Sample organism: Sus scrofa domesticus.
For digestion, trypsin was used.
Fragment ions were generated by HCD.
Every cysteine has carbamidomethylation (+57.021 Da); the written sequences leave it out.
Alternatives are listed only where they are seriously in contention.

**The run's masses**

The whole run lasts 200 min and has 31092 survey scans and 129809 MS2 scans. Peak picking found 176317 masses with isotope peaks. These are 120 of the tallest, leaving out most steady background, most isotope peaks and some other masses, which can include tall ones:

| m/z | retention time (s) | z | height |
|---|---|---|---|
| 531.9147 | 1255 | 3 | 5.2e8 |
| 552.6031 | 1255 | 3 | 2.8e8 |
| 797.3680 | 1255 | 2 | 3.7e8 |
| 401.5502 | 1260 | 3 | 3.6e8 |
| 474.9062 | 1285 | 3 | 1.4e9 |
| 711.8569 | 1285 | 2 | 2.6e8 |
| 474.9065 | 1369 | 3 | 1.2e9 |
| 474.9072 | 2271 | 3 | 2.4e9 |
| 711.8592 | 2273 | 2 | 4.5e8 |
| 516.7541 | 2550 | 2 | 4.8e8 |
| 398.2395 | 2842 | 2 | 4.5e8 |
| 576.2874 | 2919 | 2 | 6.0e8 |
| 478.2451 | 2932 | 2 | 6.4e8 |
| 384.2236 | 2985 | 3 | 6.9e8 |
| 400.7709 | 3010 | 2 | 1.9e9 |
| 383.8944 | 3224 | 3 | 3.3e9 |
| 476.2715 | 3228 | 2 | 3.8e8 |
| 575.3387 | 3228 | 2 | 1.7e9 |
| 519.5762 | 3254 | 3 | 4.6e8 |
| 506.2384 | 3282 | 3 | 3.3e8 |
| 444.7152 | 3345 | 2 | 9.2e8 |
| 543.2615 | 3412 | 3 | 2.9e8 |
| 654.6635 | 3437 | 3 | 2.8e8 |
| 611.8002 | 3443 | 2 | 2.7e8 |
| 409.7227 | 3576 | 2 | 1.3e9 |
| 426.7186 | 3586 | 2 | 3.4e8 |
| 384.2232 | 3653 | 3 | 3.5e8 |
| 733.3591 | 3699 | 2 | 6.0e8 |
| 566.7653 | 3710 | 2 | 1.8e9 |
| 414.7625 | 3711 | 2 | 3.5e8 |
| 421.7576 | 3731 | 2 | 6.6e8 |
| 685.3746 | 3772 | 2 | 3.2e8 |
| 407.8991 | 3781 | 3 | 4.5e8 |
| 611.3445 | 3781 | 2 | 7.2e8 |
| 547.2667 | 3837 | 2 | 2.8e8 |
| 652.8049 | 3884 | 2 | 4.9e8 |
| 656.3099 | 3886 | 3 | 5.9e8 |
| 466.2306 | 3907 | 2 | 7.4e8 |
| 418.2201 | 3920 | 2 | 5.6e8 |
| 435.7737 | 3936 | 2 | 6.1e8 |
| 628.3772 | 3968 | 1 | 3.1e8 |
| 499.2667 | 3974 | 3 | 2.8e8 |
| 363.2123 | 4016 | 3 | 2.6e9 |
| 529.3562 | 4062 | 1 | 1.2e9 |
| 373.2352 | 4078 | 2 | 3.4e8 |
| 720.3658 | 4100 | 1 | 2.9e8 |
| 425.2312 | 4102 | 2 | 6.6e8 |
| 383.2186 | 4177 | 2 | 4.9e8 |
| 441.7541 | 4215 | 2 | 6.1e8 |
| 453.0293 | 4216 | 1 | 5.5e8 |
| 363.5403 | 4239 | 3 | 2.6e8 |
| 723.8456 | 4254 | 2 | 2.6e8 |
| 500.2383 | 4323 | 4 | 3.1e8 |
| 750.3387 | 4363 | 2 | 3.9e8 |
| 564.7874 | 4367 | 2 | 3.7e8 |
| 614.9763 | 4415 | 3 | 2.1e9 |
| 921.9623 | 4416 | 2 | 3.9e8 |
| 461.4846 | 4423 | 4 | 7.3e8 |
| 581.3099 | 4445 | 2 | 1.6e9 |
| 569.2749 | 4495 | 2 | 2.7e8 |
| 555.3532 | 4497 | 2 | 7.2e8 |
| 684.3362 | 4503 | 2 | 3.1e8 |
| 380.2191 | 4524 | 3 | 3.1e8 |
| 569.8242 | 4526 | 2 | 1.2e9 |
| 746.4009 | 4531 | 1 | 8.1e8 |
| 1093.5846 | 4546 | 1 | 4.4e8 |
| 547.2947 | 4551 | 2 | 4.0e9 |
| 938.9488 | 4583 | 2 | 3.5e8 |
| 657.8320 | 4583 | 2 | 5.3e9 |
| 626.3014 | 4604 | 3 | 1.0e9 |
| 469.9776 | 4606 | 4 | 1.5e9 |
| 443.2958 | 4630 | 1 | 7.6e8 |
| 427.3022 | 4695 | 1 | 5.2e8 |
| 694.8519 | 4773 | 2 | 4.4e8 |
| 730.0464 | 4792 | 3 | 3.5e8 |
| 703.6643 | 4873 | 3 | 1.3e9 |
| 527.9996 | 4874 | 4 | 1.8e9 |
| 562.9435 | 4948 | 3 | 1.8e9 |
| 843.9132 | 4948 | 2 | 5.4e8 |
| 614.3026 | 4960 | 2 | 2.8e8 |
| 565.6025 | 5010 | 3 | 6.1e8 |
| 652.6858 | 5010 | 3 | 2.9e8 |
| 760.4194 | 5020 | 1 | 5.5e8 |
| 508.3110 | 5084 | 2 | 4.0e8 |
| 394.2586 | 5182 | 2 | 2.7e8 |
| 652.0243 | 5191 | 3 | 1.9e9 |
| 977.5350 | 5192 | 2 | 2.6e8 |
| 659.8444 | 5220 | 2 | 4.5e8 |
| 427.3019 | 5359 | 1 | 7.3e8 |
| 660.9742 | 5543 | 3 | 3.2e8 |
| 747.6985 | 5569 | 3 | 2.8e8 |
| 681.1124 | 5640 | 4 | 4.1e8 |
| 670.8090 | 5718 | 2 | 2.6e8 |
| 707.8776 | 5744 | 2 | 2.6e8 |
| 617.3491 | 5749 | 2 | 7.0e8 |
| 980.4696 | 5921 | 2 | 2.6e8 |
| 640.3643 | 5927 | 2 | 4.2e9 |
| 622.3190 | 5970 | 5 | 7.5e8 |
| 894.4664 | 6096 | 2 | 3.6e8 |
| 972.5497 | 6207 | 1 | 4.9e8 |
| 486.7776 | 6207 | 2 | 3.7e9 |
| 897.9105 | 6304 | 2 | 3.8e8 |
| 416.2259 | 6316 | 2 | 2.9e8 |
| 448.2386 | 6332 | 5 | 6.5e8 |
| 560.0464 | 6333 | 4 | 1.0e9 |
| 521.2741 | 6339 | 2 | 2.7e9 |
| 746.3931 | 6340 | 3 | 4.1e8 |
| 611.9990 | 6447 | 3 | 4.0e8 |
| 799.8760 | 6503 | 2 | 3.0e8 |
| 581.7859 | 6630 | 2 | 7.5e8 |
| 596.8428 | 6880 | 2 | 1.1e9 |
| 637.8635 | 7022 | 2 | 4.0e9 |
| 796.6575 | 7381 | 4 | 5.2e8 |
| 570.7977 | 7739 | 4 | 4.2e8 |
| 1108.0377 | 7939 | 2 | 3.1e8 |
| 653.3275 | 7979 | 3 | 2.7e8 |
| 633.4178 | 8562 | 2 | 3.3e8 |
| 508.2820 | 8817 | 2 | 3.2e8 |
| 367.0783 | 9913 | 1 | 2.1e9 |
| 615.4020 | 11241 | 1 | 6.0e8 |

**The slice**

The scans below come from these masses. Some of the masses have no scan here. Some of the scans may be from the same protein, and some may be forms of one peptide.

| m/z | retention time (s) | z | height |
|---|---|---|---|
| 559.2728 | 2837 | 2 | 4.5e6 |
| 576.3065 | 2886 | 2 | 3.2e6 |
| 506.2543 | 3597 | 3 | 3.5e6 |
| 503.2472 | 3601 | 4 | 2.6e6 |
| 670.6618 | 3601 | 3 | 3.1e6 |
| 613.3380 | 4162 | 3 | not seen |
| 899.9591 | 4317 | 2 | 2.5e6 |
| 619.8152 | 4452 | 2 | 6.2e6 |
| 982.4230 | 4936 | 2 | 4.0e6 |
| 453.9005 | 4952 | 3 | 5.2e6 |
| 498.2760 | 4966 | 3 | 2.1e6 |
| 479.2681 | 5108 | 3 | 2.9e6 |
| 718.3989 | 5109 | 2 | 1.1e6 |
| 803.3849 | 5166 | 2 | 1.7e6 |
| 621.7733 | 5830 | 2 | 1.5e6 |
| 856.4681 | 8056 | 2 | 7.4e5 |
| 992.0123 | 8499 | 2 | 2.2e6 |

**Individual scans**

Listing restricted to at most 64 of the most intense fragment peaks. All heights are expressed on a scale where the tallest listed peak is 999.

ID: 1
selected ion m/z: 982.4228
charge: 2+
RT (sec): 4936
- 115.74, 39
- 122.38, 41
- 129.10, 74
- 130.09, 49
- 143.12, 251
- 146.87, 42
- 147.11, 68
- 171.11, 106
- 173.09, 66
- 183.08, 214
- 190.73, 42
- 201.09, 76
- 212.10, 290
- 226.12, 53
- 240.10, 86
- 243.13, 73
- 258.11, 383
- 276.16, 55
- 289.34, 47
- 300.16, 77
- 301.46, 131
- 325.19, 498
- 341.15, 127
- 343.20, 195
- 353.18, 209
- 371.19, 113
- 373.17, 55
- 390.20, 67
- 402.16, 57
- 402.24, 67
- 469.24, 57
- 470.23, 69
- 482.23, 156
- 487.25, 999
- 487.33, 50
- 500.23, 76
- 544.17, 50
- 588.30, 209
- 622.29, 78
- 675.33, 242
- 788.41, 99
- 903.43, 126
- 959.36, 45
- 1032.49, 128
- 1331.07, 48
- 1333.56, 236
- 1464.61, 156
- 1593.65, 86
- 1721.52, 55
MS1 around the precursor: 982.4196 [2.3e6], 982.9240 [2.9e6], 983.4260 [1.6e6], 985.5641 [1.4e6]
Interpreted peaks: 147.11 [y1], 276.16 [y2], 390.20 [y3], 487.25 [y4], 588.30 [y5], 675.33 [y6], 788.41 [y7], 903.43 [y8], 1032.49 [y9], 1333.56 [y12], 1464.61 [y13], 1593.65 [y14], 201.09 [b2], 258.11 [b3], 371.19 [b4], 500.23 [b5], 129.10 [y1-H2O], 130.09 [y1-NH3], 373.17 [y3-NH3], 469.24 [y4-H2O], 470.23 [y4-NH3], 183.08 [b2-H2O], 240.10 [b3-H2O], 353.18 [b4-H2O], 482.23 [b5-H2O], 173.09 [a2], 343.20 [a4], 143.12 [internal GI-CO], 171.11 [internal GI], 212.10 [internal PN], 243.13 [internal IE], 300.16 [internal GIE], 341.15 [internal PNE]
Possible identities:
#1 EAGIEMGDEEDLSTPNEK: 99%
Protein: Aspartate--tRNA ligase, cytoplasmic (F1S0D9)

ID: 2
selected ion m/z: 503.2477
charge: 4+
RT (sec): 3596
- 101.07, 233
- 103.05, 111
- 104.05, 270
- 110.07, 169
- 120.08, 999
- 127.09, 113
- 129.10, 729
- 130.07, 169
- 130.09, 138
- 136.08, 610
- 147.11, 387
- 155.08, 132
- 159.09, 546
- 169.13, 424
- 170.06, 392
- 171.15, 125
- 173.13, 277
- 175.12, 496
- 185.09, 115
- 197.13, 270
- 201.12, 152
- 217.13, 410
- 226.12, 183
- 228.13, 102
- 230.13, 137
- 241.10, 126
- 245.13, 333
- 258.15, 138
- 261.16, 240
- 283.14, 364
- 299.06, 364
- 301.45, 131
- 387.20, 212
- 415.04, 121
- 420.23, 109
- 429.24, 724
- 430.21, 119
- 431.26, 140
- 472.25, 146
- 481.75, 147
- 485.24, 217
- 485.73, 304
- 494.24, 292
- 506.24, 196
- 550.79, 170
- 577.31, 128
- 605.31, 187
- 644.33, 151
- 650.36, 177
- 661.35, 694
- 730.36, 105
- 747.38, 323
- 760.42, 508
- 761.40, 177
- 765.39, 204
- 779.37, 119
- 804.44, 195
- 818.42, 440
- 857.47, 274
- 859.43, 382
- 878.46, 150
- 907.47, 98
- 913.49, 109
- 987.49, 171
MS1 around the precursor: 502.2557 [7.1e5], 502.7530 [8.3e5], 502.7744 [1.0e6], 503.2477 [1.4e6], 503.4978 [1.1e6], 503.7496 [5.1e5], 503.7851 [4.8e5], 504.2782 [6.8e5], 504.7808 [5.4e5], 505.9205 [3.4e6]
Interpreted peaks: 175.12 [y1], 387.20 [y3], 258.15 [y4^2+], 644.33 [y5], 859.43 [y7], 430.21 [y7^2+], 987.49 [y8], 494.24 [y8^2+], 550.79 [y9^2+], 506.24 [b4], 605.31 [b5], 779.37 [b7], 485.24 [y8-H2O^2+], 485.73 [y8-NH3^2+], 577.31 [a5], 101.07 [Imm-Q], 104.05 [Imm-M], 136.08 [Imm-Y]
Possible identities:
#1 ERYGVSSMIQSQEKPDR: 99%
Protein: Aspartate--tRNA ligase, cytoplasmic (F1S0D9)

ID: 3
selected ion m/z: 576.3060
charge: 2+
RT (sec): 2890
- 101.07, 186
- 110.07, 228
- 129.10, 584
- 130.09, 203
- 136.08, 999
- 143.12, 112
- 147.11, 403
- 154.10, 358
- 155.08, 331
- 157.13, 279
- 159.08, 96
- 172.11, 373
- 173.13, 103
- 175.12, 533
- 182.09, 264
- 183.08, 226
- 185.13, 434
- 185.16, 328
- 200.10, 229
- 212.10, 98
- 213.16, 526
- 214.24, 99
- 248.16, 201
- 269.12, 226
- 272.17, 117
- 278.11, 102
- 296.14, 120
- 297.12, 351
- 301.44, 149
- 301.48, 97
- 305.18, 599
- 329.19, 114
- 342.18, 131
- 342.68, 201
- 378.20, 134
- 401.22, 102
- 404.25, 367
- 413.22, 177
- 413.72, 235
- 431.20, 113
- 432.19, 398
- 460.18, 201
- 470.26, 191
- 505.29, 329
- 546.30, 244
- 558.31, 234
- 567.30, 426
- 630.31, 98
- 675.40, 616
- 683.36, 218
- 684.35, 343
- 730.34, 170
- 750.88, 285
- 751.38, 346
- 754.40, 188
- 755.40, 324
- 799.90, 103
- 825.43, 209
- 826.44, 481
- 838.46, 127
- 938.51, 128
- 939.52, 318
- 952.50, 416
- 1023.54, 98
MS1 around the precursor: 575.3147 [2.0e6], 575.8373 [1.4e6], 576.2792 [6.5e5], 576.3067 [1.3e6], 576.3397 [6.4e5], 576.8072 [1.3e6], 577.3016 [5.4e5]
Interpreted peaks: 147.11 [y1], 248.16 [y2], 305.18 [y3], 404.25 [y4], 505.29 [y5], 675.40 [y7], 838.46 [y8], 952.50 [y10], 1023.54 [y11], 200.10 [b2], 129.10 [y1-H2O], 130.09 [y1-NH3], 182.09 [b2-H2O], 183.08 [b2-NH3], 296.14 [b4-H2O], 297.12 [b4-NH3], 460.18 [b5-NH3], 730.34 [b8-H2O], 101.07 [a1], 172.11 [a2], 567.30 [precursor-H2O^2+], 159.08 [internal GT], 278.11 [internal GGY], 136.08 [Imm-Y]
Possible identities:
#1 QAGGYVATVGTK: 99%
Protein: Regucalcin (RGN, Q06AA3)
Likely also present: VLIAAHGNSLR/2 at m/z 575.84, with 175.12 [y1], 213.16 [b2], 546.30 [y5], 683.36 [y6], 754.40 [y7], 825.43 [y8], 938.51 [y9]

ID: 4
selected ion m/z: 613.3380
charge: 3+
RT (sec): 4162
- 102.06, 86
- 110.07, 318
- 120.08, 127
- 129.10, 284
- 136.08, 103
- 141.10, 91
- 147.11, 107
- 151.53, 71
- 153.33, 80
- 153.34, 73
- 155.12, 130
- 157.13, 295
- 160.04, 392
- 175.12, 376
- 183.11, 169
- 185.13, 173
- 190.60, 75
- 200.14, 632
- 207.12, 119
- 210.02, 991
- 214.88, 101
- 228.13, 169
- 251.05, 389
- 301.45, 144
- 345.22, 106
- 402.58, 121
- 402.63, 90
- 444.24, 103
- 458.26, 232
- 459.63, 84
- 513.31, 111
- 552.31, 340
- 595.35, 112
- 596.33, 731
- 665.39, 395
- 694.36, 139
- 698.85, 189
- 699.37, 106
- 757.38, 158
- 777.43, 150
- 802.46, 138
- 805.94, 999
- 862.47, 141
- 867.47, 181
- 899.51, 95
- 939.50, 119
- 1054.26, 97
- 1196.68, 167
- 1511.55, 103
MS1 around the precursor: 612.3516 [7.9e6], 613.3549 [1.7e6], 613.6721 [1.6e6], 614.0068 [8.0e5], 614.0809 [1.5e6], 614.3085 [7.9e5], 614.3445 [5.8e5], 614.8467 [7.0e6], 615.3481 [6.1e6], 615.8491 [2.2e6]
Interpreted peaks: 175.12 [y1], 552.31 [y4], 665.39 [y5], 802.46 [y6], 899.51 [y7], 1196.68 [y10], 777.43 [y13^2+], 805.94 [y14^2+], 862.47 [y15^2+], 228.13 [b2], 939.50 [b9], 200.14 [a2], 110.07 [Imm-H], 136.08 [Imm-Y]
Possible identities:
#1 NLGSNRPLSPHITIYR: 99%
Protein: Succinate dehydrogenase cytochrome b560 subunit, mitochondrial (SDHC, D0VWV4)

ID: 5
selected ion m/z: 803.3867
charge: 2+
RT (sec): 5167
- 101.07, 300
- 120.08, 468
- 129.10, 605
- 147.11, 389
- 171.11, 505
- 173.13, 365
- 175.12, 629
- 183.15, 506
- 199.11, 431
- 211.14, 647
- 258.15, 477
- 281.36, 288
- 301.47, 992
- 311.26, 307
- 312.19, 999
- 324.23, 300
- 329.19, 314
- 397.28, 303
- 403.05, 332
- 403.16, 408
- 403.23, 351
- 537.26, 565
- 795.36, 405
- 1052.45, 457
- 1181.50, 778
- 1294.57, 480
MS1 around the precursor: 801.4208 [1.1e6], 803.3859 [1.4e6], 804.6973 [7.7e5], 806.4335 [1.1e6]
Interpreted peaks: 147.11 [y1], 537.26 [y4], 795.36 [y6], 1052.45 [y8], 1181.50 [y9], 1294.57 [y10], 199.11 [b2], 312.19 [b3], 129.10 [y1-H2O], 258.15 [y2-H2O], 171.11 [a2], 183.15 [internal PL-CO], 211.14 [internal PL], 324.23 [internal PLL], 101.07 [Imm-Q], 120.08 [Imm-F]
Possible identities:
#1 TPLLEEQEENFEK: 99%
Protein: Calcium-transporting ATPase (ATP2B4, A0A8D1J944)

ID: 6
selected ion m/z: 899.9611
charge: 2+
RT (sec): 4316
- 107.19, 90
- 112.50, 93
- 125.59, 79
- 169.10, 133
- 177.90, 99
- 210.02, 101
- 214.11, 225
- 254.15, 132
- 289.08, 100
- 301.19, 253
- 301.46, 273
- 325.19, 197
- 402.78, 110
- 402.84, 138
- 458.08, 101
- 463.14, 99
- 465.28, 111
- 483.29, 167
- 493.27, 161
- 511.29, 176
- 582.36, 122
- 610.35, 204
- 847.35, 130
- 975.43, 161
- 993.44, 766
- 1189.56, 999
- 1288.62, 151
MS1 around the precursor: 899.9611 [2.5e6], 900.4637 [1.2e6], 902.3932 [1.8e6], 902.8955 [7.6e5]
Interpreted peaks: 993.44 [y10], 1189.56 [y12], 1288.62 [y13], 169.10 [b2], 325.19 [b4], 511.29 [b6], 610.35 [b7], 975.43 [y10-H2O], 493.27 [b6-H2O], 483.29 [a6], 582.36 [a7], 254.15 [internal PVG]
Possible identities:
#1 APVGSVVPVPSQSSASSDK: 90%
Protein: Arf-GAP domain and FG repeat-containing protein 1 (AGFG1, A0A8D0RDT1)

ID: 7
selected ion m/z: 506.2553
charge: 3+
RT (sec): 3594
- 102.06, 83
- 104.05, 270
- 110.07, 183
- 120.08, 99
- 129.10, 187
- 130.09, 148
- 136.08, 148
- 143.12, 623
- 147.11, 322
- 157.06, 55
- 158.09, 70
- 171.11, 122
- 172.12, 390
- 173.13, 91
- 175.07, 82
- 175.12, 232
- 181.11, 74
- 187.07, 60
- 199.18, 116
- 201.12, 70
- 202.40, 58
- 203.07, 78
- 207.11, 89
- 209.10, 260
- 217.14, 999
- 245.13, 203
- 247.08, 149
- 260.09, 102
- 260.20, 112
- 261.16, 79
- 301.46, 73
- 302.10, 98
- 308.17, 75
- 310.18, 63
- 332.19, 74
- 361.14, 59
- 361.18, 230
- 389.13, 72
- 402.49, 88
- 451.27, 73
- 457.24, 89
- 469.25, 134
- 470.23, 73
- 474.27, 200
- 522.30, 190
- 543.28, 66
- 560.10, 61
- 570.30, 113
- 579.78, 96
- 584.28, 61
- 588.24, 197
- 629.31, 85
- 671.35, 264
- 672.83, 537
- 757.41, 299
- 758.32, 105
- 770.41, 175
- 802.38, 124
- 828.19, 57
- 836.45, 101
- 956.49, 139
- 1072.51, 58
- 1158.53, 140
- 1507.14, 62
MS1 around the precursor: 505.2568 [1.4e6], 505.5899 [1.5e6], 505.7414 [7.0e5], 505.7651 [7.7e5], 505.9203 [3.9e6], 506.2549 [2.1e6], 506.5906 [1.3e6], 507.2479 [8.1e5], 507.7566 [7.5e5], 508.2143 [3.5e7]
Interpreted peaks: 147.11 [y1], 261.16 [y2], 332.19 [y3], 469.25 [y4], 570.30 [y5], 671.35 [y6], 770.41 [y7], 956.49 [y9], 1158.53 [y11], 579.78 [y11^2+], 245.13 [b2], 129.10 [y1-H2O], 130.09 [y1-NH3], 470.23 [y9-NH3^2+], 217.14 [a2], 260.09 [internal SDG], 302.10 [internal DGE], 389.13 [internal SDGE], 102.06 [Imm-E], 104.05 [Imm-M], 110.07 [Imm-H]
Possible identities:
#1 MLLSDGEVTTHANK isolated at M+1: 99%
Protein: Calcium-transporting ATPase (ATP2B4, A0A8D1J944)

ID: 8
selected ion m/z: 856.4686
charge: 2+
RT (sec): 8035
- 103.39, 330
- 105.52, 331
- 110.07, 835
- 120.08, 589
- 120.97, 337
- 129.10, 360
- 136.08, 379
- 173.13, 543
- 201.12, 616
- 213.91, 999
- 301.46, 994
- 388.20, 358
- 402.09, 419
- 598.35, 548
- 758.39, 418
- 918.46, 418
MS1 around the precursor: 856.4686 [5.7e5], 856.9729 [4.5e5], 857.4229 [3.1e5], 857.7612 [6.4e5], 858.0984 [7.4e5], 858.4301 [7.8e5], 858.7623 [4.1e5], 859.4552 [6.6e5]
Interpreted peaks: 598.35 [y6], 758.39 [y7], 201.12 [b2], 129.10 [y1-H2O], 173.13 [a2]
Possible identities:
#1 TVVEALDILCPSGPIK: 60%
Protein: Beta-galactosidase (GLB1, A0A0B8S080), if the peptide is right

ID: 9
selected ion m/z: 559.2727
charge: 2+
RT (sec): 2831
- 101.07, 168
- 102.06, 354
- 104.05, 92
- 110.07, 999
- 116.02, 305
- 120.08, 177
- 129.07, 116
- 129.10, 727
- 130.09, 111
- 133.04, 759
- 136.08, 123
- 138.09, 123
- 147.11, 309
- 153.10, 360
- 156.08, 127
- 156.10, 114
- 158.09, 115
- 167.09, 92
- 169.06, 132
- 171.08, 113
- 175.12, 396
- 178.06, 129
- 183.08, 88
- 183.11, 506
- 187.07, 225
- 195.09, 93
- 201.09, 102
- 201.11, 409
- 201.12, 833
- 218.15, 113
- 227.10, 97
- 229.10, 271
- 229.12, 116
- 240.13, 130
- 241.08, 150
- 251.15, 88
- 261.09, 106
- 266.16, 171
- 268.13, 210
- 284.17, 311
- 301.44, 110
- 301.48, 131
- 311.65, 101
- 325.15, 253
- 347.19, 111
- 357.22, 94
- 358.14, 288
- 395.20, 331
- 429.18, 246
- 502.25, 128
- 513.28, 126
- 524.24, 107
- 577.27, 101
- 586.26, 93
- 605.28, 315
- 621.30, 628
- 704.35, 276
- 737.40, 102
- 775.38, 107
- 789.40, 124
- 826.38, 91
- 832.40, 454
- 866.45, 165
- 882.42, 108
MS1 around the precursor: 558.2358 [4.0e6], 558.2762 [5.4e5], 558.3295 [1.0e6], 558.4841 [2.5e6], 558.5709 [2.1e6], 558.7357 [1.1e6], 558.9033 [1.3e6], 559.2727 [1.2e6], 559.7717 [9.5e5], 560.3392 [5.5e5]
Interpreted peaks: 147.11 [y1], 218.15 [y2], 347.19 [y3], 605.28 [y5], 704.35 [y6], 775.38 [y7], 832.40 [y8], 187.07 [b2], 129.10 [y1-H2O], 130.09 [y1-NH3], 201.12 [y2-NH3], 169.06 [b2-H2O], 268.13 [b3-H2O], 325.15 [b4-H2O], 102.06 [a1]
Possible identities:
#1 EGVGAVEEEAK: 99%
Protein: SWI/SNF related, matrix associated, actin dependent regulator of chromatin subfamily c member 2 (SMARCC2, I3LRY4)

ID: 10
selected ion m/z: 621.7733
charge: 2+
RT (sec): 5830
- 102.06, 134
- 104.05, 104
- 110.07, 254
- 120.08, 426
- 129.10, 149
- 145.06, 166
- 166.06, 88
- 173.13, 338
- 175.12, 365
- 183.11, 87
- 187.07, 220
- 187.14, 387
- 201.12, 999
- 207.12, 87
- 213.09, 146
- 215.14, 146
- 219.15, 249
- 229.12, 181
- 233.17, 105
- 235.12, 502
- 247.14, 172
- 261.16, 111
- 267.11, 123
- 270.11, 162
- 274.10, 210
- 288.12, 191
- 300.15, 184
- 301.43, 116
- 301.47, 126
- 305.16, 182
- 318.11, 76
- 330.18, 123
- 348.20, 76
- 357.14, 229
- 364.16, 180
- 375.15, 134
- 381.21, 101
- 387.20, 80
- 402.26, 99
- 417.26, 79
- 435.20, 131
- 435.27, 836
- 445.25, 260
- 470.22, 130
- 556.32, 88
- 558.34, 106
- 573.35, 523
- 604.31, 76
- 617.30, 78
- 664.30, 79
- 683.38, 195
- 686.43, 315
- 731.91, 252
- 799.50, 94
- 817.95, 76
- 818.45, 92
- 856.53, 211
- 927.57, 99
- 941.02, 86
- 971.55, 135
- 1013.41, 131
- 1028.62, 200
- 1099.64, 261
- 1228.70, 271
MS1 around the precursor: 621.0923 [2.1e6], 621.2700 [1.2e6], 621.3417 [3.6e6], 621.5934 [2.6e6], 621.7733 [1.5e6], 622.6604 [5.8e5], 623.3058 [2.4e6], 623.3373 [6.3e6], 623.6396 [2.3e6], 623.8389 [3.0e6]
Interpreted peaks: no assignments
Possible identities: unidentified

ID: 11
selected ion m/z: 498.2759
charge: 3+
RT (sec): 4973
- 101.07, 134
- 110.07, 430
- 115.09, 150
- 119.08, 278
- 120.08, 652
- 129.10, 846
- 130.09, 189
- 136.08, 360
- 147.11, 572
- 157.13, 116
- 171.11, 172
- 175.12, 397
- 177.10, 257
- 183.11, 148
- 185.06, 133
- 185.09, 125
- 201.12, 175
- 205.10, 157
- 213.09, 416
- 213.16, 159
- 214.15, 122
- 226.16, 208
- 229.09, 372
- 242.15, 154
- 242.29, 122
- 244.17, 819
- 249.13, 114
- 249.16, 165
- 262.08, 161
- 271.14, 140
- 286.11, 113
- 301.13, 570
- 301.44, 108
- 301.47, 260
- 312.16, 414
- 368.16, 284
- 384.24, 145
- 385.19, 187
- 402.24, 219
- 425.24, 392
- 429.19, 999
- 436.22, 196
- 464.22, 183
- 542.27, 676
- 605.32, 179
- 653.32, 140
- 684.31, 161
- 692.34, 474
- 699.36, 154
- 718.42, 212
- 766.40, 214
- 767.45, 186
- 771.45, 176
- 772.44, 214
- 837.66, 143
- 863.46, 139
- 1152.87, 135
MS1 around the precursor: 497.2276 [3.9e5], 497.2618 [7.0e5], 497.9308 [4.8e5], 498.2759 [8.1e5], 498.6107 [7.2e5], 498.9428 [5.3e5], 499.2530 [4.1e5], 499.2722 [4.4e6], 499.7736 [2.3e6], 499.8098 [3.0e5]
Interpreted peaks: 147.11 [y1], 244.17 [y2], 767.45 [y7], 384.24 [y7^2+], 301.13 [b2], 429.19 [b3], 542.27 [b4], 129.10 [y1-H2O], 130.09 [y1-NH3], 226.16 [y2-H2O], 312.16 [internal PDV], 425.24 [internal PDVL], 101.07 [Imm-Q], 110.07 [Imm-H], 136.08 [Imm-Y]
Possible identities:
#1 YHQIPSPDVLVPK: 99%
Protein: Calcium-transporting ATPase (ATP2B4, A0A8D1J944)

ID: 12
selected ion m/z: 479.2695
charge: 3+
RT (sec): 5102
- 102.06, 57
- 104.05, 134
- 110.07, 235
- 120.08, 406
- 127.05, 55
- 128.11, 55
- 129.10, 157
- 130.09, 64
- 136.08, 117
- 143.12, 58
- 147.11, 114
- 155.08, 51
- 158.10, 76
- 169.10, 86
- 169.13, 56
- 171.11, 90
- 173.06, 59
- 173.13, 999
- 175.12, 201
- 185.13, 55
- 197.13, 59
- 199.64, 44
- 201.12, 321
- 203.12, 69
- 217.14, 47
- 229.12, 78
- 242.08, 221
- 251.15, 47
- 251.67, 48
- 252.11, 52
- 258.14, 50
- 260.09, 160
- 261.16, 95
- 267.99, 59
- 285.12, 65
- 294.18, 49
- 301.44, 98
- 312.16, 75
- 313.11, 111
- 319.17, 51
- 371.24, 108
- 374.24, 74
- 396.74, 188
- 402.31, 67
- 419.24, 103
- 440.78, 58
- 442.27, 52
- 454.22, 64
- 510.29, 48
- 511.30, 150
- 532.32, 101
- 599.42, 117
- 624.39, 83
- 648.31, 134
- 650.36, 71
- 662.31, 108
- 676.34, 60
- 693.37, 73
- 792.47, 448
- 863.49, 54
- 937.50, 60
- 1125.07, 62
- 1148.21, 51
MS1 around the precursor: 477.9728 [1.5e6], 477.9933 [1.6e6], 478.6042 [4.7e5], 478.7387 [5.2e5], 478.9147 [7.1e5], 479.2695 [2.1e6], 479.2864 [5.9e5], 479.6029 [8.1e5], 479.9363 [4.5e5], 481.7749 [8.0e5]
Interpreted peaks: 147.11 [y1], 261.16 [y2], 374.24 [y3], 511.30 [y4], 624.39 [y5], 792.47 [y7], 396.74 [y7^2+], 863.49 [y8], 201.12 [b2], 129.10 [y1-H2O], 130.09 [y1-NH3], 173.13 [a2], 242.08 [internal GDS-H2O], 260.09 [internal GDS], 419.24 [internal PALH], 532.32 [internal PALHL], 110.07 [Imm-H]
Possible identities:
#1 SLLGDSAPALHLNK: 99%
Protein: Arf-GAP domain and FG repeat-containing protein 1 (AGFG1, A0A8D0RDT1)

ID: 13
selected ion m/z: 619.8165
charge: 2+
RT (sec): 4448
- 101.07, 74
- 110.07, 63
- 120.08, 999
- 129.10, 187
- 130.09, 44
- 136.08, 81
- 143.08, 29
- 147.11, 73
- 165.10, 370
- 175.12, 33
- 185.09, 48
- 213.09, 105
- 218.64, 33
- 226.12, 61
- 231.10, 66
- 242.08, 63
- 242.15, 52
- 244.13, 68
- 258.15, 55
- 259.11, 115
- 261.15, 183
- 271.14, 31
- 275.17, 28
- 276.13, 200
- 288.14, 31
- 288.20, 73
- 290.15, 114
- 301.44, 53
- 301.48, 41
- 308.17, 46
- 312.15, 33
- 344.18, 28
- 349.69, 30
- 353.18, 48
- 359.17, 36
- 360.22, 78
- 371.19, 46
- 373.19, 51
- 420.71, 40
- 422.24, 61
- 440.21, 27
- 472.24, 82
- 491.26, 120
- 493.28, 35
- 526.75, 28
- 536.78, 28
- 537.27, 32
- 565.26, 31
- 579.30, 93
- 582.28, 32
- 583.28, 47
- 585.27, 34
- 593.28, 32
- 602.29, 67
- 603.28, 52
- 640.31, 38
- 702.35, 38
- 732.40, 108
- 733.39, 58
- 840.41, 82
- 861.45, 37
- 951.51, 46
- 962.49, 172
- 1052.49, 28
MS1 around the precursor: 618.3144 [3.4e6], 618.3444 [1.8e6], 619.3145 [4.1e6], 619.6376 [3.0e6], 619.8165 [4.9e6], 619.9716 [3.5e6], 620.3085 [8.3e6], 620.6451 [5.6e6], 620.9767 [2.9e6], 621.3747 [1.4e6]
Interpreted peaks: 147.11 [y1], 261.15 [y2], 360.22 [y3], 491.26 [y4], 732.40 [y6], 861.45 [y7], 962.49 [y8], 276.13 [b2], 129.10 [y1-H2O], 130.09 [y1-NH3], 244.13 [y2-NH3], 602.29 [y5-NH3], 536.78 [y9-H2O^2+], 537.27 [y9-NH3^2+], 259.11 [b2-NH3], 359.17 [b3-H2O], 213.09 [internal TE-H2O], 231.10 [internal TE], 242.15 [internal IQ], 344.18 [internal TEI], 353.18 [internal EIQ-H2O], 371.19 [internal EIQ], 373.19 [internal IQM], 472.24 [internal QTEI], 101.07 [Imm-Q], 120.08 [Imm-F]
Possible identities:
#1 FQTEIQMVNK isolated at M+1: 99%
Protein: Aspartate--tRNA ligase, cytoplasmic (F1S0D9)

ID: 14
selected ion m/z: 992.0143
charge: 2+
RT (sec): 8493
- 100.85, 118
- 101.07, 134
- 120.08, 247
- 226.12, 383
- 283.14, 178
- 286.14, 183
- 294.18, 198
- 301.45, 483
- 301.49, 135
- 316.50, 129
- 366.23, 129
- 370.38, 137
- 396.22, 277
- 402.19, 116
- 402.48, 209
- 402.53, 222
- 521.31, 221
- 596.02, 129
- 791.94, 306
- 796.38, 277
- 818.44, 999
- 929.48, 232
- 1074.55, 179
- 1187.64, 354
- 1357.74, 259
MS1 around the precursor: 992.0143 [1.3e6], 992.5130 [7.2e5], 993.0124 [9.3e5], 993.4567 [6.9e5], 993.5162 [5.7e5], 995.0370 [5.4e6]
Interpreted peaks: 294.18 [y2], 521.31 [y5], 818.44 [y8], 1074.55 [y10], 1187.64 [y11], 1357.74 [y13], 791.94 [y15^2+], 286.14 [b3], 796.38 [b8], 929.48 [y9-NH3], 226.12 [internal PQ], 283.14 [internal PQG], 396.22 [internal PQGL], 101.07 [Imm-Q], 120.08 [Imm-F]
Possible identities:
#1 DGLDPQGLLQQPEAGGIFK: 90%
Protein: Regucalcin (RGN, Q06AA3)

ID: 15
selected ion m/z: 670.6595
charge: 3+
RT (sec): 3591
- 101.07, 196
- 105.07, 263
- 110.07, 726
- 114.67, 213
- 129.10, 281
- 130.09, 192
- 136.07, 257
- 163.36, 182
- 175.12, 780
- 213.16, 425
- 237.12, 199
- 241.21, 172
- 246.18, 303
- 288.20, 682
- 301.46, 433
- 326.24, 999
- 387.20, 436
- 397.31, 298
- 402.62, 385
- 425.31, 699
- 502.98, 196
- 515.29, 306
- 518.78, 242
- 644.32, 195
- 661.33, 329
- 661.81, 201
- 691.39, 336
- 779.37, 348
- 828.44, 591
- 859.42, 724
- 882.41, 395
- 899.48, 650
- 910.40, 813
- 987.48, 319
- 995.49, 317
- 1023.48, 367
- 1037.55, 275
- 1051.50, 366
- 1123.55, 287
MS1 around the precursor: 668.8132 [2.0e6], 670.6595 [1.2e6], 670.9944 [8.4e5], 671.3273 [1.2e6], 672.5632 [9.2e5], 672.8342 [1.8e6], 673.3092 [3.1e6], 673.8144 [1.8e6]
The same neutral mass as scan 2, in a different charge state and at about the same time. The peaks in common include that scan's b7, y1, y3, y5, y7 and y8.
Interpreted peaks: 175.12 [y1], 387.20 [y3], 515.29 [y4], 644.32 [y5], 859.42 [y7], 987.48 [y8], 779.37 [b7], 910.40 [b8], 1023.48 [b9], 882.41 [a8], 995.49 [a9], 101.07 [Imm-Q], 136.07 [Imm-Y]
Possible identities:
#1 ERYGVSSMIQSQEKPDR: 99%
Protein: Aspartate--tRNA ligase, cytoplasmic (F1S0D9)

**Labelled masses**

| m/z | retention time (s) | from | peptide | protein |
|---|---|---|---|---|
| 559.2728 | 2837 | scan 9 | EGVGAVEEEAK | SMARCC2 |
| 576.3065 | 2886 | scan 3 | QAGGYVATVGTK | RGN |
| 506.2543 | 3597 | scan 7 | MLLSDGEVTTHANK isolated at M+1 | ATP2B4 |
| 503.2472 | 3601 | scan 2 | ERYGVSSMIQSQEKPDR | Aspartate--tRNA ligase, cytoplasmic (F1S0D9) |
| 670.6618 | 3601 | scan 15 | ERYGVSSMIQSQEKPDR | Aspartate--tRNA ligase, cytoplasmic (F1S0D9) |
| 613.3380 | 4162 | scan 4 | NLGSNRPLSPHITIYR | SDHC |
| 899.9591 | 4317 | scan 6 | APVGSVVPVPSQSSASSDK | AGFG1 |
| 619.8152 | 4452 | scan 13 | FQTEIQMVNK isolated at M+1 | Aspartate--tRNA ligase, cytoplasmic (F1S0D9) |
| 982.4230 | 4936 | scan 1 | EAGIEMGDEEDLSTPNEK | Aspartate--tRNA ligase, cytoplasmic (F1S0D9) |
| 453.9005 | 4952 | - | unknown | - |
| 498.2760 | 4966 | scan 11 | YHQIPSPDVLVPK | ATP2B4 |
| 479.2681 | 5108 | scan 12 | SLLGDSAPALHLNK | AGFG1 |
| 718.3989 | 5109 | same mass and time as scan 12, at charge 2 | SLLGDSAPALHLNK | AGFG1 |
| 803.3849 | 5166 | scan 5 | TPLLEEQEENFEK | ATP2B4 |
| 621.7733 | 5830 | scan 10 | unknown | - |
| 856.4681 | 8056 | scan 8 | TVVEALDILCPSGPIK (uncertain) | GLB1, if the peptide is right |
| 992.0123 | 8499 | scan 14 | DGLDPQGLLQQPEAGGIFK | RGN |

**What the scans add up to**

- Scans 1, 2, 13 and 15: 3 peptides of Aspartate--tRNA ligase, cytoplasmic (F1S0D9). These scans cover residues 27-43, 321-330 and 357-374 of its 501 residues.
- Scans 3 and 14: 2 peptides of Regucalcin (RGN, Q06AA3). These scans cover residues 65-76 and 265-283 of its 299 residues.
- Scans 5, 7 and 11: 3 peptides of Calcium-transporting ATPase (ATP2B4, A0A8D1J944). These scans cover residues 487-499, 1149-1161 and 1169-1182 of its 1210 residues.
- Scans 6 and 12: 2 peptides of Arf-GAP domain and FG repeat-containing protein 1 (AGFG1, A0A8D0RDT1). These scans cover residues 162-175 and 379-397 of its 602 residues.